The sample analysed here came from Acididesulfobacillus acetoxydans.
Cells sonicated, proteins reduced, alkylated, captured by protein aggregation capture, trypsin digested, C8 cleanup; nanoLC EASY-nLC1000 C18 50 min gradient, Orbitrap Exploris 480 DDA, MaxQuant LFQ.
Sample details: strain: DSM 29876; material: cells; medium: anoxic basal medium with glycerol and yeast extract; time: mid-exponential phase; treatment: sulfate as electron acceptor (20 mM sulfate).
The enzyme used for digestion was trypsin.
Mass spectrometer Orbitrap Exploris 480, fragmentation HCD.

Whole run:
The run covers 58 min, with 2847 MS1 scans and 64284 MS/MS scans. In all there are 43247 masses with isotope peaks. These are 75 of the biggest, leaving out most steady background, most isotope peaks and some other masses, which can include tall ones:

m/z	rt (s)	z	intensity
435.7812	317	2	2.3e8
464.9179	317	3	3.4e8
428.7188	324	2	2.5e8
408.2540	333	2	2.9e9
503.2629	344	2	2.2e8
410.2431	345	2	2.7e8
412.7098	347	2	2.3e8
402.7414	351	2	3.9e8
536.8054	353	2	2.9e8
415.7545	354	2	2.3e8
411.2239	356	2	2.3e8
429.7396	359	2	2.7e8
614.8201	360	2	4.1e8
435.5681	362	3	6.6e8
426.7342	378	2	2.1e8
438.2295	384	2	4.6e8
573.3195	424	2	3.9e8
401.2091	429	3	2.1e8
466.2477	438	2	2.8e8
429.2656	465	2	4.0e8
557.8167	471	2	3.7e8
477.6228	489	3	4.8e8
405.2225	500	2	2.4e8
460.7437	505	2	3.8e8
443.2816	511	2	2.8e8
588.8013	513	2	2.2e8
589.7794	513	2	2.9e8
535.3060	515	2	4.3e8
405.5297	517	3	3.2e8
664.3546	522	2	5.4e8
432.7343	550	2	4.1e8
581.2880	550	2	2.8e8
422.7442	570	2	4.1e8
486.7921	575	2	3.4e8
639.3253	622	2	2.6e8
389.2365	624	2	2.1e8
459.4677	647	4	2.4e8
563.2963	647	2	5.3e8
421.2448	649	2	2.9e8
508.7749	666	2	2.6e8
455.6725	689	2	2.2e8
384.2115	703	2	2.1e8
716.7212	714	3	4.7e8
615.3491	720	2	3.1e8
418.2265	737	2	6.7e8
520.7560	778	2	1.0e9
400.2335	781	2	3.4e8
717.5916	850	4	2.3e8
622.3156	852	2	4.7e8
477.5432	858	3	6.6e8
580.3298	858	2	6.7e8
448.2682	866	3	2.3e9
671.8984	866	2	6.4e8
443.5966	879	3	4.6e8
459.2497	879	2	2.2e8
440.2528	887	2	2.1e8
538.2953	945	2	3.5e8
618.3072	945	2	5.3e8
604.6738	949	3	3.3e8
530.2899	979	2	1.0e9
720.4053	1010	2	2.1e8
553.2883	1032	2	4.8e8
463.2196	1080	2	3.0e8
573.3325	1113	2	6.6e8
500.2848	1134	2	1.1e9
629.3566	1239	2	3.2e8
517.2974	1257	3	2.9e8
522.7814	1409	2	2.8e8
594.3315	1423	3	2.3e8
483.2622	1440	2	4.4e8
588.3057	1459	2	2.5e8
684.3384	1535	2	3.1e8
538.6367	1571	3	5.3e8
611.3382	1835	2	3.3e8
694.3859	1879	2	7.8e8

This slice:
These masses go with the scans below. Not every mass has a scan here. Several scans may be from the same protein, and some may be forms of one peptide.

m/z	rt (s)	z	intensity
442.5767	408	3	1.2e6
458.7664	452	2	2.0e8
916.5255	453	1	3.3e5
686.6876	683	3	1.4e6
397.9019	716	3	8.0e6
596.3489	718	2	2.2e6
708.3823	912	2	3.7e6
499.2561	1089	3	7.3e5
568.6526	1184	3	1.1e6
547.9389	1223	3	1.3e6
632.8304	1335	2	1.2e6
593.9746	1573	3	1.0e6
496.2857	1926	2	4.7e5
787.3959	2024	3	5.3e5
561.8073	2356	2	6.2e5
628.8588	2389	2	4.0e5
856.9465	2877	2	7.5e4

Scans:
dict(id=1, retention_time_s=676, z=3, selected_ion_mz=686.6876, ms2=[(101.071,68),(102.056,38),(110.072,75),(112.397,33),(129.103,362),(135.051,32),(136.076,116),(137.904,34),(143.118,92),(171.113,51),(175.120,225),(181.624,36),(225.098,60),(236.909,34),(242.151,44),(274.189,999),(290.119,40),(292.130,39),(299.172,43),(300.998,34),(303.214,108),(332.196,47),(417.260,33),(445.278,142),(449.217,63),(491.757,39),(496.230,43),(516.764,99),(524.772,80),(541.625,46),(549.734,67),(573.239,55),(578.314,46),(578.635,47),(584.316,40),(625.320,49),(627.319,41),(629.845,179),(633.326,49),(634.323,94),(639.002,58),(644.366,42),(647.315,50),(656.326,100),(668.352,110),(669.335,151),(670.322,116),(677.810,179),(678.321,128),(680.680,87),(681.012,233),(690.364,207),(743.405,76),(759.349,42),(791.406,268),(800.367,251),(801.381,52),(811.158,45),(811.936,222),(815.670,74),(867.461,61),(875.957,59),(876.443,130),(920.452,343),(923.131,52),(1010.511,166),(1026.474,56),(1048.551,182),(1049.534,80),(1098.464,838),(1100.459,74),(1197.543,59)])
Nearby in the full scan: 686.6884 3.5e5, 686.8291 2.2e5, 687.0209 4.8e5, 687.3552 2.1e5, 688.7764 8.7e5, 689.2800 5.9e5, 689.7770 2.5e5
Putative IDs:
* GSYQHINPLKETGSENKR	firm
From: MCRA family (DEACI_2923, A0A8S0W4C8)
Assignments: 101.071 -> Q immonium | 102.056 -> E immonium | 110.072 -> H immonium | 136.076 -> Y immonium | 175.120 -> y1 | 290.119 -> b3-H2O | 303.214 -> y2 | 417.260 -> y3 | 449.217 -> b8^2+ | 524.772 -> y9^2+ | 573.239 -> b5 | 584.316 -> y15^3+ | 625.320 -> b11-H2O^2+ | 629.845 -> y11^2+ | 633.326 -> y5 | 634.323 -> b11^2+ | 680.680 -> precursor-H2O^3+ | 681.012 -> precursor-NH3^3+ | 690.364 -> y6 | 743.405 -> y13^2+ | 791.406 -> y7 | 800.367 -> b7 | 811.936 -> y14^2+ | 867.461 -> y15-NH3^2+ | 875.957 -> y15^2+ | 920.452 -> y8 | 1010.511 -> b9 | 1048.551 -> y9

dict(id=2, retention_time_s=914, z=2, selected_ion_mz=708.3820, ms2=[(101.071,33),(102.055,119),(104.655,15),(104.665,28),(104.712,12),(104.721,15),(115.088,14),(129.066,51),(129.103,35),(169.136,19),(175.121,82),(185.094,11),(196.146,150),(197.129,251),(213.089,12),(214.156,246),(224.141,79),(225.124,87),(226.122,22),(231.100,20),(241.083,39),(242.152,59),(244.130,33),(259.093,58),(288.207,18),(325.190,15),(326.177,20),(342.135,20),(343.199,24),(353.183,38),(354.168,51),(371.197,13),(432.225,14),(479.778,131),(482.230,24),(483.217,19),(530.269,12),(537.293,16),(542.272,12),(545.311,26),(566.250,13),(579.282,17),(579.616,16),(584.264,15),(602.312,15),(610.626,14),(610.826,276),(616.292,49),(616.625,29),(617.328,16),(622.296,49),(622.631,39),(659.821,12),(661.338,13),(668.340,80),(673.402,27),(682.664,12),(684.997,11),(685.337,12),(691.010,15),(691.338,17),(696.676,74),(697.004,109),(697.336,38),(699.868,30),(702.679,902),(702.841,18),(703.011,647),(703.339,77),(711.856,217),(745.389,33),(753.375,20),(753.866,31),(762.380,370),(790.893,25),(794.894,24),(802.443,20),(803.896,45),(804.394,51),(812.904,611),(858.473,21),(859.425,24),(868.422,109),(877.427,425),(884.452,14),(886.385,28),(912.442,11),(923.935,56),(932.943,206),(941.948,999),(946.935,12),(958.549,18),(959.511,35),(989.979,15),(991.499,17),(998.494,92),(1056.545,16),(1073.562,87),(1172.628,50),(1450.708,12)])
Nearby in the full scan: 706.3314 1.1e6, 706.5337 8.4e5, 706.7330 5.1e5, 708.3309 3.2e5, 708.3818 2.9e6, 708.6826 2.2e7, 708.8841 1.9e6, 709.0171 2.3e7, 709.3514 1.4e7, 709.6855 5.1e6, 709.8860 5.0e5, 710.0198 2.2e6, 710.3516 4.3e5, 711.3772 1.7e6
Putative IDs:
* DKVNTLQEAELR	good
From: BREX system P-loop protein BrxC (DEACI_0022, A0A8S0WR72)
Assignments: 101.071 -> Q immonium | 102.055 -> E immonium | 175.121 -> y1 | 226.122 -> b2-H2O | 244.130 -> b2 | 288.207 -> y2 | 325.190 -> b3-H2O | 326.177 -> b3-NH3 | 343.199 -> b3 | 537.293 -> y9^2+ | 617.328 -> y5 | 699.868 -> precursor-NH3^2+ | 745.389 -> y6 | 858.473 -> y7 | 959.511 -> y8 | 1056.545 -> y9-NH3 | 1073.562 -> y9 | 1172.628 -> y10
Likely interfering peptide: QIEETTSDFDREKLQER, charge 3, m/z 708.68; its peaks: 242.152 -> b2 | 371.197 -> b3 | 432.225 -> y3 | 545.311 -> y4 | 673.402 -> y5 | 802.443 -> y6 | 958.549 -> y7

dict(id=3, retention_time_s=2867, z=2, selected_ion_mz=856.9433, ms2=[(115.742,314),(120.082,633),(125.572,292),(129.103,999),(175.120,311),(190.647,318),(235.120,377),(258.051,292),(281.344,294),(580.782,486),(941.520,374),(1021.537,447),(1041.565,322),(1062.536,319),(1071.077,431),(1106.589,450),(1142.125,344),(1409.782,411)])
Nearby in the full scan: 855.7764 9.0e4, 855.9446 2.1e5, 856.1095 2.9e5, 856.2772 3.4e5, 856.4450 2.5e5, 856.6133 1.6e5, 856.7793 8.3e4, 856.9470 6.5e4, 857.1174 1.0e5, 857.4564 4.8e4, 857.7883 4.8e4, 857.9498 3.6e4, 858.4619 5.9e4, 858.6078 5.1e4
Putative IDs: unidentified

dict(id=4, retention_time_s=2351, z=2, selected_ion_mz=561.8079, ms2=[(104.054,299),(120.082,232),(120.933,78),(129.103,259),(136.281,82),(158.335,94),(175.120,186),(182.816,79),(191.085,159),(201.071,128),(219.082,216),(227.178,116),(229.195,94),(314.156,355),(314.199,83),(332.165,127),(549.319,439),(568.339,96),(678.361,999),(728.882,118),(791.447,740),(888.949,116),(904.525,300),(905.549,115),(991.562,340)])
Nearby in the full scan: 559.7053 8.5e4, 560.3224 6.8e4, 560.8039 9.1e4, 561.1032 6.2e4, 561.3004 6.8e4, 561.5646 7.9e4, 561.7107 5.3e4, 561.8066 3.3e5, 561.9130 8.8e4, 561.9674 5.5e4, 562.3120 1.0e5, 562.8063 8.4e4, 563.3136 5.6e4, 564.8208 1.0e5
Putative IDs:
* MSLLEFINR	firm
From: Cell division topological specificity factor (minE, A0A8S0WDP8)
Assignments: 104.054 -> M immonium | 120.082 -> F immonium | 175.120 -> y1 | 191.085 -> a2 | 201.071 -> b2-H2O | 219.082 -> b2 | 227.178 -> internal LL | 314.156 -> b3-H2O | 332.165 -> b3 | 549.319 -> y4 | 678.361 -> y5 | 791.447 -> y6 | 904.525 -> y7 | 991.562 -> y8

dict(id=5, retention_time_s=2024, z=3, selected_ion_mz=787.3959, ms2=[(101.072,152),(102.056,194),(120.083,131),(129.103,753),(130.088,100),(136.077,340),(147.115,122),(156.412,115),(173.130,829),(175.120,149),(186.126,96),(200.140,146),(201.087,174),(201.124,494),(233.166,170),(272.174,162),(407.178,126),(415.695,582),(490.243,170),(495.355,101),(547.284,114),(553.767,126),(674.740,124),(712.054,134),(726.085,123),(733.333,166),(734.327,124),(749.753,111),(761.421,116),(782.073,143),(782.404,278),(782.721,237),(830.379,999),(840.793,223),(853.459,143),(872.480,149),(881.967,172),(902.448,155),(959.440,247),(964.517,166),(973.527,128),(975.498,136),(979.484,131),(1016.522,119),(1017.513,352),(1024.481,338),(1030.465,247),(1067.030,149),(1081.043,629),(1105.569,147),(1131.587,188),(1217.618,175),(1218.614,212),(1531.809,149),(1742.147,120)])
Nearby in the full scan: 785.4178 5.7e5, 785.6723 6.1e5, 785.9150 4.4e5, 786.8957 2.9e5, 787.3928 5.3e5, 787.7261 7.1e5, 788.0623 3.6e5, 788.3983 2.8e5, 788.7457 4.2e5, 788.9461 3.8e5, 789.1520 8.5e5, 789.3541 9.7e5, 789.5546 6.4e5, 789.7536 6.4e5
Putative IDs:
* TVLDEFRELNLAEPNESNNR	good
From: MCRA family (DEACI_2923, A0A8S0W4C8)
Assignments: 102.056 -> E immonium | 120.083 -> F immonium | 173.130 -> a2 | 175.120 -> y1 | 201.124 -> b2 | 407.178 -> y7-NH3^2+ | 415.695 -> y7^2+ | 490.243 -> y4 | 733.333 -> y6 | 830.379 -> y7 | 959.440 -> y8 | 979.484 -> b17^2+ | 1030.465 -> y9 | 1217.618 -> b10 | 1218.614 -> b10 iso1

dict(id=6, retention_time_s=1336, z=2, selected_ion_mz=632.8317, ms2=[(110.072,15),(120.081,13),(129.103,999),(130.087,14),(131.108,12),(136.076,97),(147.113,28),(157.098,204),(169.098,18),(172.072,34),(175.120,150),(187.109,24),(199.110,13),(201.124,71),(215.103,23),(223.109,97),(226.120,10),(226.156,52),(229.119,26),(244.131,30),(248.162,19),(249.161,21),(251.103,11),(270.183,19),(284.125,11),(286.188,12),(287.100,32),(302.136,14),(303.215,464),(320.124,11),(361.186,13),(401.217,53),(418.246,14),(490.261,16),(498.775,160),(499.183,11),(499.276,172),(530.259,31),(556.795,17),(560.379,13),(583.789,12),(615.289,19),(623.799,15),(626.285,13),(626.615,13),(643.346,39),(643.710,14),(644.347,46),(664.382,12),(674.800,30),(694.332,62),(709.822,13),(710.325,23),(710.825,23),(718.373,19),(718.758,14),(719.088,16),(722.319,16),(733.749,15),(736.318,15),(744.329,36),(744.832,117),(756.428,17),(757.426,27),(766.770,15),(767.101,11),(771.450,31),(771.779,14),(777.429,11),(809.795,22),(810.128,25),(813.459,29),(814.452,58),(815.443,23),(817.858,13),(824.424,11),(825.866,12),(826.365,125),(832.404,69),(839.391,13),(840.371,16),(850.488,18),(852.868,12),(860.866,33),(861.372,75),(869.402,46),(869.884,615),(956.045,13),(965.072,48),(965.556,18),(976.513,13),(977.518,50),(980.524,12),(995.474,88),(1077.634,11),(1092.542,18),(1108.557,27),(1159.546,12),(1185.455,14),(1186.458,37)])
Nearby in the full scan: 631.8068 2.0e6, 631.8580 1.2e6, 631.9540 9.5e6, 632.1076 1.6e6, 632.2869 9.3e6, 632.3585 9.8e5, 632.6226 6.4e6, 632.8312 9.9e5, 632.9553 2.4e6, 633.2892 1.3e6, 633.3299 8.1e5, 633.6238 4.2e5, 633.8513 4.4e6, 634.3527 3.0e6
Putative IDs:
* GVIYNEDDLVK	firm
From: BREX system P-loop protein BrxC (DEACI_0022, A0A8S0WR72)
Assignments: 129.103 -> a2 | 130.087 -> y1-NH3 | 136.076 -> Y immonium | 147.113 -> y1 | 157.098 -> b2 | 270.183 -> b3 | 530.259 -> b5-NH3 | 718.373 -> y6 | 832.404 -> y7 | 995.474 -> y8 | 1108.557 -> y9
Likely interfering peptide: NGDYGLLEPER, charge 2, m/z 631.81; its peaks: 172.072 -> b2 | 175.120 -> y1 | 287.100 -> b3 | 401.217 -> y3 | 643.346 -> y5 | 756.428 -> y6 | 976.513 -> y8

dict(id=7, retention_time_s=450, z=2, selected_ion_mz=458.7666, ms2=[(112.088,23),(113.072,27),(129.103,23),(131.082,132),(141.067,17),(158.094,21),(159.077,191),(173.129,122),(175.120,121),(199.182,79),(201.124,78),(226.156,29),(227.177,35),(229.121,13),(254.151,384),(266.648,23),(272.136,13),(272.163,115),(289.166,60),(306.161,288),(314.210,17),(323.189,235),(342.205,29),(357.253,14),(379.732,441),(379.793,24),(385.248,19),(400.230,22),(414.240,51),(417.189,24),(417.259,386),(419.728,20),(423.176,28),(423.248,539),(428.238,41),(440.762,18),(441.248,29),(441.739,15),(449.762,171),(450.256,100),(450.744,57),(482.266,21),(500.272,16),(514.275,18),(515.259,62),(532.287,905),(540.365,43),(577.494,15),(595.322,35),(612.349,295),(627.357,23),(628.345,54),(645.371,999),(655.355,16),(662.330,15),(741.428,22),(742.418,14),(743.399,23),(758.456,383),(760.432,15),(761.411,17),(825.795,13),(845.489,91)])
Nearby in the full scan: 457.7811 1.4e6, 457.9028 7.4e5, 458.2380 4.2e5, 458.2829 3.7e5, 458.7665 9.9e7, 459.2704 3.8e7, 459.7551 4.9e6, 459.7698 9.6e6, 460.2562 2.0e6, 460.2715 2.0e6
Putative IDs:
* ASLLDKNR	firm
From: Methylenetetrahydrofolate reductase (DEACI_0514, A0A8S0X389)
Assignments: 112.088 -> R-NH3 immonium | 131.082 -> a2 | 141.067 -> b2-H2O | 158.094 -> y1-NH3 | 159.077 -> b2 | 173.129 -> internal SL-CO | 175.120 -> y1 | 199.182 -> internal LL-CO | 201.124 -> internal SL | 227.177 -> internal LL | 229.121 -> internal LD | 254.151 -> b3-H2O | 266.648 -> y4^2+ | 272.136 -> y2-NH3 | 272.163 -> b3 | 289.166 -> y2 | 314.210 -> internal SLL | 323.189 -> y5^2+ | 342.205 -> internal LLD | 357.253 -> a4 | 379.732 -> y6^2+ | 385.248 -> b4 | 400.230 -> y3-NH3 | 414.240 -> y7-H2O^2+ | 417.259 -> y3 | 423.248 -> y7^2+ | 449.762 -> precursor-H2O^2+ | 450.256 -> precursor-NH3^2+ | 482.266 -> b5-H2O | 500.272 -> b5 | 514.275 -> y4-H2O | 515.259 -> y4-NH3 | 532.287 -> y4 | 627.357 -> y5-H2O | 628.345 -> y5-NH3 | 645.371 -> y5 | 741.428 -> y6-NH3 | 742.418 -> b7 | 758.456 -> y6 | 845.489 -> y7

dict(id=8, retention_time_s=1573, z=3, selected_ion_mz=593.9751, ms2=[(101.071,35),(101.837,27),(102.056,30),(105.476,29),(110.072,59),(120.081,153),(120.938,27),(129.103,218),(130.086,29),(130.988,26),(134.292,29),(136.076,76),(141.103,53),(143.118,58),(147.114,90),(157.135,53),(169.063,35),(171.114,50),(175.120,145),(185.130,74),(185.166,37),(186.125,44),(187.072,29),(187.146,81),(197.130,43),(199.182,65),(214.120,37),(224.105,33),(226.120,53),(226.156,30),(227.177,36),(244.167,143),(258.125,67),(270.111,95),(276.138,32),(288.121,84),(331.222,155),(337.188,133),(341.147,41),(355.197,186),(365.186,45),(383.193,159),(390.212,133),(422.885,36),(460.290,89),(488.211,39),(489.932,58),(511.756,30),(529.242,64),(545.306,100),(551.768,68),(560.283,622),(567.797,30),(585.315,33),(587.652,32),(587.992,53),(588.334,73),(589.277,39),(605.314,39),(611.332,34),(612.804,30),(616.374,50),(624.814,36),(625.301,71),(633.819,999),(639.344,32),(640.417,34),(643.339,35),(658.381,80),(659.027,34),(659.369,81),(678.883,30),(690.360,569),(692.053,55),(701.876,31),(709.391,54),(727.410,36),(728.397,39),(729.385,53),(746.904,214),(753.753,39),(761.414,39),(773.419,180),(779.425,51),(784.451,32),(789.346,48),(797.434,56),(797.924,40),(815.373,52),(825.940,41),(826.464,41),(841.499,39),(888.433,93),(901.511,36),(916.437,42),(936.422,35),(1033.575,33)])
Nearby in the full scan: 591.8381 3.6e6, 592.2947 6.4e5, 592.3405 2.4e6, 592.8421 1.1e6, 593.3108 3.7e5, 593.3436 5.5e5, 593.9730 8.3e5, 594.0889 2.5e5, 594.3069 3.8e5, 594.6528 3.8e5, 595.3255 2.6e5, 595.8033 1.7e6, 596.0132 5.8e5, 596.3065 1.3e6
Putative IDs:
* EGTLIFPQDAVYDRR	firm
From: Metallo-beta-lactamase superfamily (DEACI_0210, A0A8S0WKT2)
Assignments: 101.071 -> Q immonium | 102.056 -> a1 | 120.081 -> F immonium | 136.076 -> Y immonium | 143.118 -> internal AV-CO | 169.063 -> b2-H2O | 171.114 -> internal AV | 175.120 -> y1 | 187.072 -> b2 | 199.182 -> internal LI-CO | 226.120 -> internal PQ | 227.177 -> internal LI | 270.111 -> b3-H2O | 288.121 -> b3 | 331.222 -> y2 | 341.147 -> internal PQD | 383.193 -> b4-H2O | 390.212 -> y6^2+ | 511.756 -> y8^2+ | 551.768 -> y9-NH3^2+ | 560.283 -> y9^2+ | 624.814 -> y10-H2O^2+ | 625.301 -> y10-NH3^2+ | 633.819 -> y10^2+ | 690.360 -> y11^2+ | 746.904 -> y12^2+ | 761.414 -> y6-H2O | 779.425 -> y6 | 797.434 -> y13^2+ | 825.940 -> y14^2+

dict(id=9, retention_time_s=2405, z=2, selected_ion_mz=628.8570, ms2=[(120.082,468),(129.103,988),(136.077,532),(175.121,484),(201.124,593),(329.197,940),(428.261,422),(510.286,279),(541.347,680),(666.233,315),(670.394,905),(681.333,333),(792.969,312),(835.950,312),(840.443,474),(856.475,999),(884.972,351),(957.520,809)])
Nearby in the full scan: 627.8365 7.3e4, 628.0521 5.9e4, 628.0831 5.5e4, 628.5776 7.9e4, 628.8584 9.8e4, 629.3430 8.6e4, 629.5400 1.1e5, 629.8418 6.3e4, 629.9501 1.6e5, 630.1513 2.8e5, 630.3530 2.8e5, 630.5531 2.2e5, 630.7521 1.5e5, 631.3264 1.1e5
Putative IDs:
* LSVTWELVPGR	firm
From: Methylenetetrahydrofolate reductase (DEACI_0514, A0A8S0X389)
Assignments: 175.121 -> y1 | 201.124 -> b2 | 329.197 -> y3 | 428.261 -> y4 | 541.347 -> y5 | 670.394 -> y6 | 856.475 -> y7 | 957.520 -> y8

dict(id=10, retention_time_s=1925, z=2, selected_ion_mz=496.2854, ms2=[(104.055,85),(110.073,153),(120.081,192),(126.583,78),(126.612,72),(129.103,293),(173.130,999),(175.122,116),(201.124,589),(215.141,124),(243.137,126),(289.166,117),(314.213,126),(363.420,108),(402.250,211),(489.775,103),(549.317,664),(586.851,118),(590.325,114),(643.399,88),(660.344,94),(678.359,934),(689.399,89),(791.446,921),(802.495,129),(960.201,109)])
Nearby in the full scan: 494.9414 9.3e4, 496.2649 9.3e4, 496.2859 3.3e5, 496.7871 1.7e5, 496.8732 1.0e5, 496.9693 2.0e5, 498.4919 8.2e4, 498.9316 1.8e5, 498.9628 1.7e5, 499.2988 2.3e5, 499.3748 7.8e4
Against scan 4, this peptide measures about 131.05 Da lighter. Recurring here: that scan's y1, y4, y5 and y6. Moved by the same mass: that scan's b3 to 201.124 (b2 here).
Putative IDs:
* SLLEFINR	firm
From: Cell division topological specificity factor (minE, A0A8S0WDP8)
Assignments: 120.081 -> F immonium | 173.130 -> a2 | 175.122 -> y1 | 201.124 -> b2 | 215.141 -> internal LE-CO | 243.137 -> internal LE | 289.166 -> y2 | 314.213 -> b3 | 402.250 -> y3 | 549.317 -> y4 | 590.325 -> b5 | 660.344 -> y5-H2O | 678.359 -> y5 | 791.446 -> y6

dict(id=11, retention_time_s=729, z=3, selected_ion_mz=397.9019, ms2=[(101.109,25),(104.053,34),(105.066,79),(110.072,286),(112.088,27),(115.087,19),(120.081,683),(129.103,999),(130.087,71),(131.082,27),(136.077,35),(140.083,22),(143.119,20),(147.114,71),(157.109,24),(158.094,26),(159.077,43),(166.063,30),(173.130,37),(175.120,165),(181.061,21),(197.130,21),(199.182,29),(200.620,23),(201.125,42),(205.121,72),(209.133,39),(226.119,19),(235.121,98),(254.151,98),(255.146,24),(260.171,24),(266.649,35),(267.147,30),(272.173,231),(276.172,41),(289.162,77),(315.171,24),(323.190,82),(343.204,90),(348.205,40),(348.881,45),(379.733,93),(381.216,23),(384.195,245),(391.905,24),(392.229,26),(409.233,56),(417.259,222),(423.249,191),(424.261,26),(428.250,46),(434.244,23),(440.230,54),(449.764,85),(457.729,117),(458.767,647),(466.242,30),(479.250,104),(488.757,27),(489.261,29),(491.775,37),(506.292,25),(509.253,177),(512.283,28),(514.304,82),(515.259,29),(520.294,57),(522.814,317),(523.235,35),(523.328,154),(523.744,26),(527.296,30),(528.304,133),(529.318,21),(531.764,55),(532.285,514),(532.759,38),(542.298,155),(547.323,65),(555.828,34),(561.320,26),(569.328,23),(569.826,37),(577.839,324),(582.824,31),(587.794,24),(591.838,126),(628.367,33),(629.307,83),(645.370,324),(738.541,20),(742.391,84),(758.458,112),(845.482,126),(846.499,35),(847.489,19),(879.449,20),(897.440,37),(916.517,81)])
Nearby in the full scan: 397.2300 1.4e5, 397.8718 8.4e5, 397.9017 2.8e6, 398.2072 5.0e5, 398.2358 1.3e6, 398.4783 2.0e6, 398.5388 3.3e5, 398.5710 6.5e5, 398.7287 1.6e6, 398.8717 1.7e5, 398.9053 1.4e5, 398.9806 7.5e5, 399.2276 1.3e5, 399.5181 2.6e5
Against scan 7, the neutral mass is about 275.17 Da heavier. Recurring here: that scan's y4, y4^2+, y5, y5^2+, y6, y6^2+, y7 and y7^2+. Moved by the same mass: scan 7's b2 to 434.244 (b4 here), b3 to 547.323 (b5 here).
Putative IDs:
* FKASLLDKNR	firm
From: Methylenetetrahydrofolate reductase (DEACI_0514, A0A8S0X389)
Assignments: 101.109 -> K immonium | 112.088 -> R-NH3 immonium | 120.081 -> F immonium | 131.082 -> internal AS-CO | 157.109 -> y1-H2O | 158.094 -> y1-NH3 | 159.077 -> internal AS | 173.130 -> internal SL-CO | 175.120 -> y1 | 200.620 -> y3-NH3^2+ | 201.125 -> internal SL | 209.133 -> y3^2+ | 266.649 -> y4^2+ | 276.172 -> b2 | 289.162 -> y2 | 323.190 -> y5^2+ | 348.881 -> y9^3+ | 379.733 -> y6^2+ | 391.905 -> precursor-H2O^3+ | 392.229 -> precursor-NH3^3+ | 417.259 -> y3 | 423.249 -> y7^2+ | 434.244 -> b4 | 449.764 -> y8-H2O^2+ | 458.767 -> y8^2+ | 514.304 -> y9-NH3^2+ | 515.259 -> y4-NH3 | 522.814 -> y9^2+ | 529.318 -> b5-H2O | 532.285 -> y4 | 547.323 -> b5 | 645.370 -> y5 | 758.458 -> y6 | 845.482 -> y7 | 916.517 -> y8

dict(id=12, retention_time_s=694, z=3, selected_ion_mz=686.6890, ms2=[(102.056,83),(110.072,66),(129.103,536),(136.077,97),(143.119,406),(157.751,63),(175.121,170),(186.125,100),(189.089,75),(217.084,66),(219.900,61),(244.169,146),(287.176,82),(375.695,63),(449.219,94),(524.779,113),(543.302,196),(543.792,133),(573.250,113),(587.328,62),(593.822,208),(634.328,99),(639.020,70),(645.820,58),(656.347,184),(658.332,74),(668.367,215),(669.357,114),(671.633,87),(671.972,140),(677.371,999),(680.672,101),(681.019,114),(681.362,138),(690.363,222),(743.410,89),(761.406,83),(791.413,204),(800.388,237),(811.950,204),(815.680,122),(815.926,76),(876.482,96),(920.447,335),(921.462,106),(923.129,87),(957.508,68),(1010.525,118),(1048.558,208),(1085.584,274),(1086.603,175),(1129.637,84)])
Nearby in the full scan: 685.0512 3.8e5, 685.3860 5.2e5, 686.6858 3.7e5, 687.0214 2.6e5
The same precursor as scan 1 and at about the same time. Shared peaks include that scan's y1, y6, y7, y8, y9, y9^2+, y13^2+ and y14^2+.
Putative IDs:
* GSYQHINPLKETGSENKR	firm
From: MCRA family (DEACI_2923, A0A8S0W4C8)
Assignments: 102.056 -> E immonium | 110.072 -> H immonium | 136.077 -> Y immonium | 175.121 -> y1 | 449.219 -> b8^2+ | 524.779 -> y9^2+ | 573.250 -> b5 | 634.328 -> b11^2+ | 681.019 -> precursor-NH3^3+ | 690.363 -> y6 | 743.410 -> y13^2+ | 791.413 -> y7 | 800.388 -> b7 | 811.950 -> y14^2+ | 920.447 -> y8 | 957.508 -> y16^2+ | 1010.525 -> b9 | 1048.558 -> y9

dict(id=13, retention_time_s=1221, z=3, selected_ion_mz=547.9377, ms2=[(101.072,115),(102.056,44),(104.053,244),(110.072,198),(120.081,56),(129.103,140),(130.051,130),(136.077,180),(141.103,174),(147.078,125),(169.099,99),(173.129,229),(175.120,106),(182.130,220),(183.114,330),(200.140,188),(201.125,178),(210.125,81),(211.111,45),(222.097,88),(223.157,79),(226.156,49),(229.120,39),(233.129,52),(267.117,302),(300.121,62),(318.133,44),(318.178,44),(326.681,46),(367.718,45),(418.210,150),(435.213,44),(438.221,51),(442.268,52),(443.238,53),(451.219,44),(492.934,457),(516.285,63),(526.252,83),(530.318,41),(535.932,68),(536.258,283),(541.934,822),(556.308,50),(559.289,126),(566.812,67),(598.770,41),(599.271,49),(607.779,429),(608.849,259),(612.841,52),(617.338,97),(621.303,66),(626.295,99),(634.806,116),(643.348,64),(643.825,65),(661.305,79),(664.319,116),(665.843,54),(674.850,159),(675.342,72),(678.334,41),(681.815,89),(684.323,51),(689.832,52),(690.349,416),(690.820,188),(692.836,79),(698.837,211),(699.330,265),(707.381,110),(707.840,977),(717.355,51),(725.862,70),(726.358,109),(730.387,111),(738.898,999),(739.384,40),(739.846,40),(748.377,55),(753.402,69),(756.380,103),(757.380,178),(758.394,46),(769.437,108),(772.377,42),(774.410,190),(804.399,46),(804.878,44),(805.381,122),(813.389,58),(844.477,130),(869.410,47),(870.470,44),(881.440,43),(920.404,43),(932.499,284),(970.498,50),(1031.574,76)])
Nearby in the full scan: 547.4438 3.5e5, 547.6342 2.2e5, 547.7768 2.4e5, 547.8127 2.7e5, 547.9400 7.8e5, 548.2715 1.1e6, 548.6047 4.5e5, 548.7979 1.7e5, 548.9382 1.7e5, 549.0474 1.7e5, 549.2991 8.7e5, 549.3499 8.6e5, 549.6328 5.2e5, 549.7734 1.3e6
Putative IDs:
* QVSIYSERPVAQVQ plus a calcium ion in place of two protons (+37.947 Da), site not determined	good
From: Large ribosomal subunit protein bL27 (rpmA, A0A8S0WDP5)
Assignments: 101.072 -> a1 | 130.051 -> y1-NH3 | 136.077 -> Y immonium | 147.078 -> y1 | 200.140 -> a2 | 210.125 -> b2-H2O | 211.111 -> b2-NH3 | 229.120 -> y2-NH3 | 451.219 -> internal SIYS | 526.252 -> y9^2+ | 541.934 -> precursor-H2O^3+ | 598.770 -> y10-H2O^2+ | 599.271 -> b10^2+ | 607.779 -> y10^2+ | 626.295 -> b11-NH3^2+ | 634.806 -> b11^2+ | 664.319 -> y11^2+ | 678.334 -> b6 | 689.832 -> b12-H2O^2+ | 698.837 -> b12^2+ | 699.330 -> y12-NH3^2+ | 707.840 -> y12^2+ | 739.846 -> b13-NH3^2+ | 748.377 -> b13^2+ | 757.380 -> y13^2+

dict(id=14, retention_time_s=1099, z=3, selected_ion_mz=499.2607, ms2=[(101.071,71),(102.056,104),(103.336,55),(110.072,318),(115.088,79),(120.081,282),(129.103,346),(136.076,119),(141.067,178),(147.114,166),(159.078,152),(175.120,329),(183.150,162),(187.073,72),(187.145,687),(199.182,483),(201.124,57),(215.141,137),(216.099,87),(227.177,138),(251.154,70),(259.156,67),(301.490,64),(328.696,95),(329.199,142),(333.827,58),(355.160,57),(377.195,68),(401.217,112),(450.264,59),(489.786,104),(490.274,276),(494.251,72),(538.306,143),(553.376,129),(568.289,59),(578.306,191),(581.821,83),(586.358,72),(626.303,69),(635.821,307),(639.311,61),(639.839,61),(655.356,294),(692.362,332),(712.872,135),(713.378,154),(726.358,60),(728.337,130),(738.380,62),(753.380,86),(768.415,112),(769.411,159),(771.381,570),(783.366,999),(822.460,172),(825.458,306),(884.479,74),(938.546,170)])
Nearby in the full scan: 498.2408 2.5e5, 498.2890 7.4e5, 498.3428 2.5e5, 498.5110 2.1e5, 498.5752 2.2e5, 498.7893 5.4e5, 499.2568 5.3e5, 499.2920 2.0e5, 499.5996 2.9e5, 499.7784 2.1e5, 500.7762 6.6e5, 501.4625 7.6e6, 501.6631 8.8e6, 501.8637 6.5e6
Putative IDs:
* ADFSHLGLSNAHVK	firm
From: MCRA family (DEACI_2923, A0A8S0W4C8)
Assignments: 110.072 -> H immonium | 120.081 -> F immonium | 129.103 -> y1-H2O | 147.114 -> y1 | 159.078 -> a2 | 187.073 -> b2 | 538.306 -> y10^2+ | 581.821 -> y11^2+ | 655.356 -> y6 | 712.872 -> y13^2+ | 713.378 -> y13^2+ iso1 | 728.337 -> b7 | 825.458 -> y8 | 938.546 -> y9

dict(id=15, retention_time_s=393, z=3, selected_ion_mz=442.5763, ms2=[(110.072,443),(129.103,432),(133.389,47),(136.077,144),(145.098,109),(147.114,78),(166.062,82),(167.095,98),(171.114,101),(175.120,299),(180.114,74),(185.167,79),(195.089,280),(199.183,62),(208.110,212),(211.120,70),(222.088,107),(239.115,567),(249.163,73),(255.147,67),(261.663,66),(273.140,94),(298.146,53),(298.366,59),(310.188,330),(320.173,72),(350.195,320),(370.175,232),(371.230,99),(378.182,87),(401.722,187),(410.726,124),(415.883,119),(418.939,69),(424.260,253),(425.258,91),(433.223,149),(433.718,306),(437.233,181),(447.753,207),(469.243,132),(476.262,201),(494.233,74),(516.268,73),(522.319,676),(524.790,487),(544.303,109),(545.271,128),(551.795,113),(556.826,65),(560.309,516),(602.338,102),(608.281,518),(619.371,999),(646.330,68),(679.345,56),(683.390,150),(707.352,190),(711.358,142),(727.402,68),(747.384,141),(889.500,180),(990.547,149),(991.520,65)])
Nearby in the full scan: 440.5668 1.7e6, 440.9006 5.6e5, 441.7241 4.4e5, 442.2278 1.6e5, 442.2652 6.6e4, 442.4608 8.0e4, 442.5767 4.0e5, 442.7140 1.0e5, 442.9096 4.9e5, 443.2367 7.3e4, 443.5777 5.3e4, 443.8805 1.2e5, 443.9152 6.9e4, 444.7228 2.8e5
Putative IDs:
* THPTGNVPPHLR	firm
From: DNA polymerase III, clamp loader complex, gamma/delta/delta subunit, C-terminal (DEACI_1484, A0A8S0WG33)
Assignments: 110.072 -> H immonium | 175.120 -> y1 | 211.120 -> a2 | 239.115 -> b2 | 261.663 -> y4^2+ | 310.188 -> y5^2+ | 370.175 -> internal PTGN | 425.258 -> y3 | 469.243 -> internal PTGNV | 494.233 -> b5 | 522.319 -> y4 | 544.303 -> y10^2+ | 602.338 -> y5-NH3 | 608.281 -> b6 | 619.371 -> y5 | 707.352 -> b7 | 889.500 -> y8 | 990.547 -> y9

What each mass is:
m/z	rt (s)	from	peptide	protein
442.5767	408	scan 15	THPTGNVPPHLR	DNA polymerase III, clamp loader complex, gamma/delta/delta subunit, C-terminal (A0A8S0WG33)
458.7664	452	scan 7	ASLLDKNR	Methylenetetrahydrofolate reductase (A0A8S0X389)
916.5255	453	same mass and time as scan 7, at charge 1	ASLLDKNR	Methylenetetrahydrofolate reductase (A0A8S0X389)
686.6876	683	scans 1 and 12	GSYQHINPLKETGSENKR	MCRA family (A0A8S0W4C8)
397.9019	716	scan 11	FKASLLDKNR	Methylenetetrahydrofolate reductase (A0A8S0X389)
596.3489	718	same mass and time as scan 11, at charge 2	FKASLLDKNR	Methylenetetrahydrofolate reductase (A0A8S0X389)
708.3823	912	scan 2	DKVNTLQEAELR	BREX system P-loop protein BrxC (A0A8S0WR72)
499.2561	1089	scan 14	ADFSHLGLSNAHVK	MCRA family (A0A8S0W4C8)
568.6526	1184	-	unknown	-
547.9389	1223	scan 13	QVSIYSERPVAQVQ with a calcium ion in place of two protons (+37.947 Da); the site is not settled	rpmA
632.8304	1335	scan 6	GVIYNEDDLVK	BREX system P-loop protein BrxC (A0A8S0WR72)
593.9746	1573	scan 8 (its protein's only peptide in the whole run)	EGTLIFPQDAVYDRR	Metallo-beta-lactamase superfamily (A0A8S0WKT2) (rests on one peptide)
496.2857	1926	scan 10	SLLEFINR	minE
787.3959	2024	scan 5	TVLDEFRELNLAEPNESNNR	MCRA family (A0A8S0W4C8)
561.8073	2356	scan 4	MSLLEFINR	minE
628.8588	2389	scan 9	LSVTWELVPGR	Methylenetetrahydrofolate reductase (A0A8S0X389)
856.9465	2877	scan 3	unknown	-

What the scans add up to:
- Scans 1, 5, 12 and 14: 3 peptides of MCRA family (DEACI_2923, A0A8S0W4C8). These scans cover residues 2-19, 101-120 and 129-142 of its 567 residues.
- Scans 2 and 6: 2 peptides of BREX system P-loop protein BrxC (DEACI_0022, A0A8S0WR72). These scans cover residues 1182-1192 and 1370-1381 of its 1400 residues.
- Scans 4 and 10: 2 peptides of Cell division topological specificity factor (minE, A0A8S0WDP8). These scans cover residues 1-9 of its 94 residues.
- Scans 7, 9 and 11: 3 peptides of Methylenetetrahydrofolate reductase (DEACI_0514, A0A8S0X389). These scans cover residues 5-25 of its 517 residues.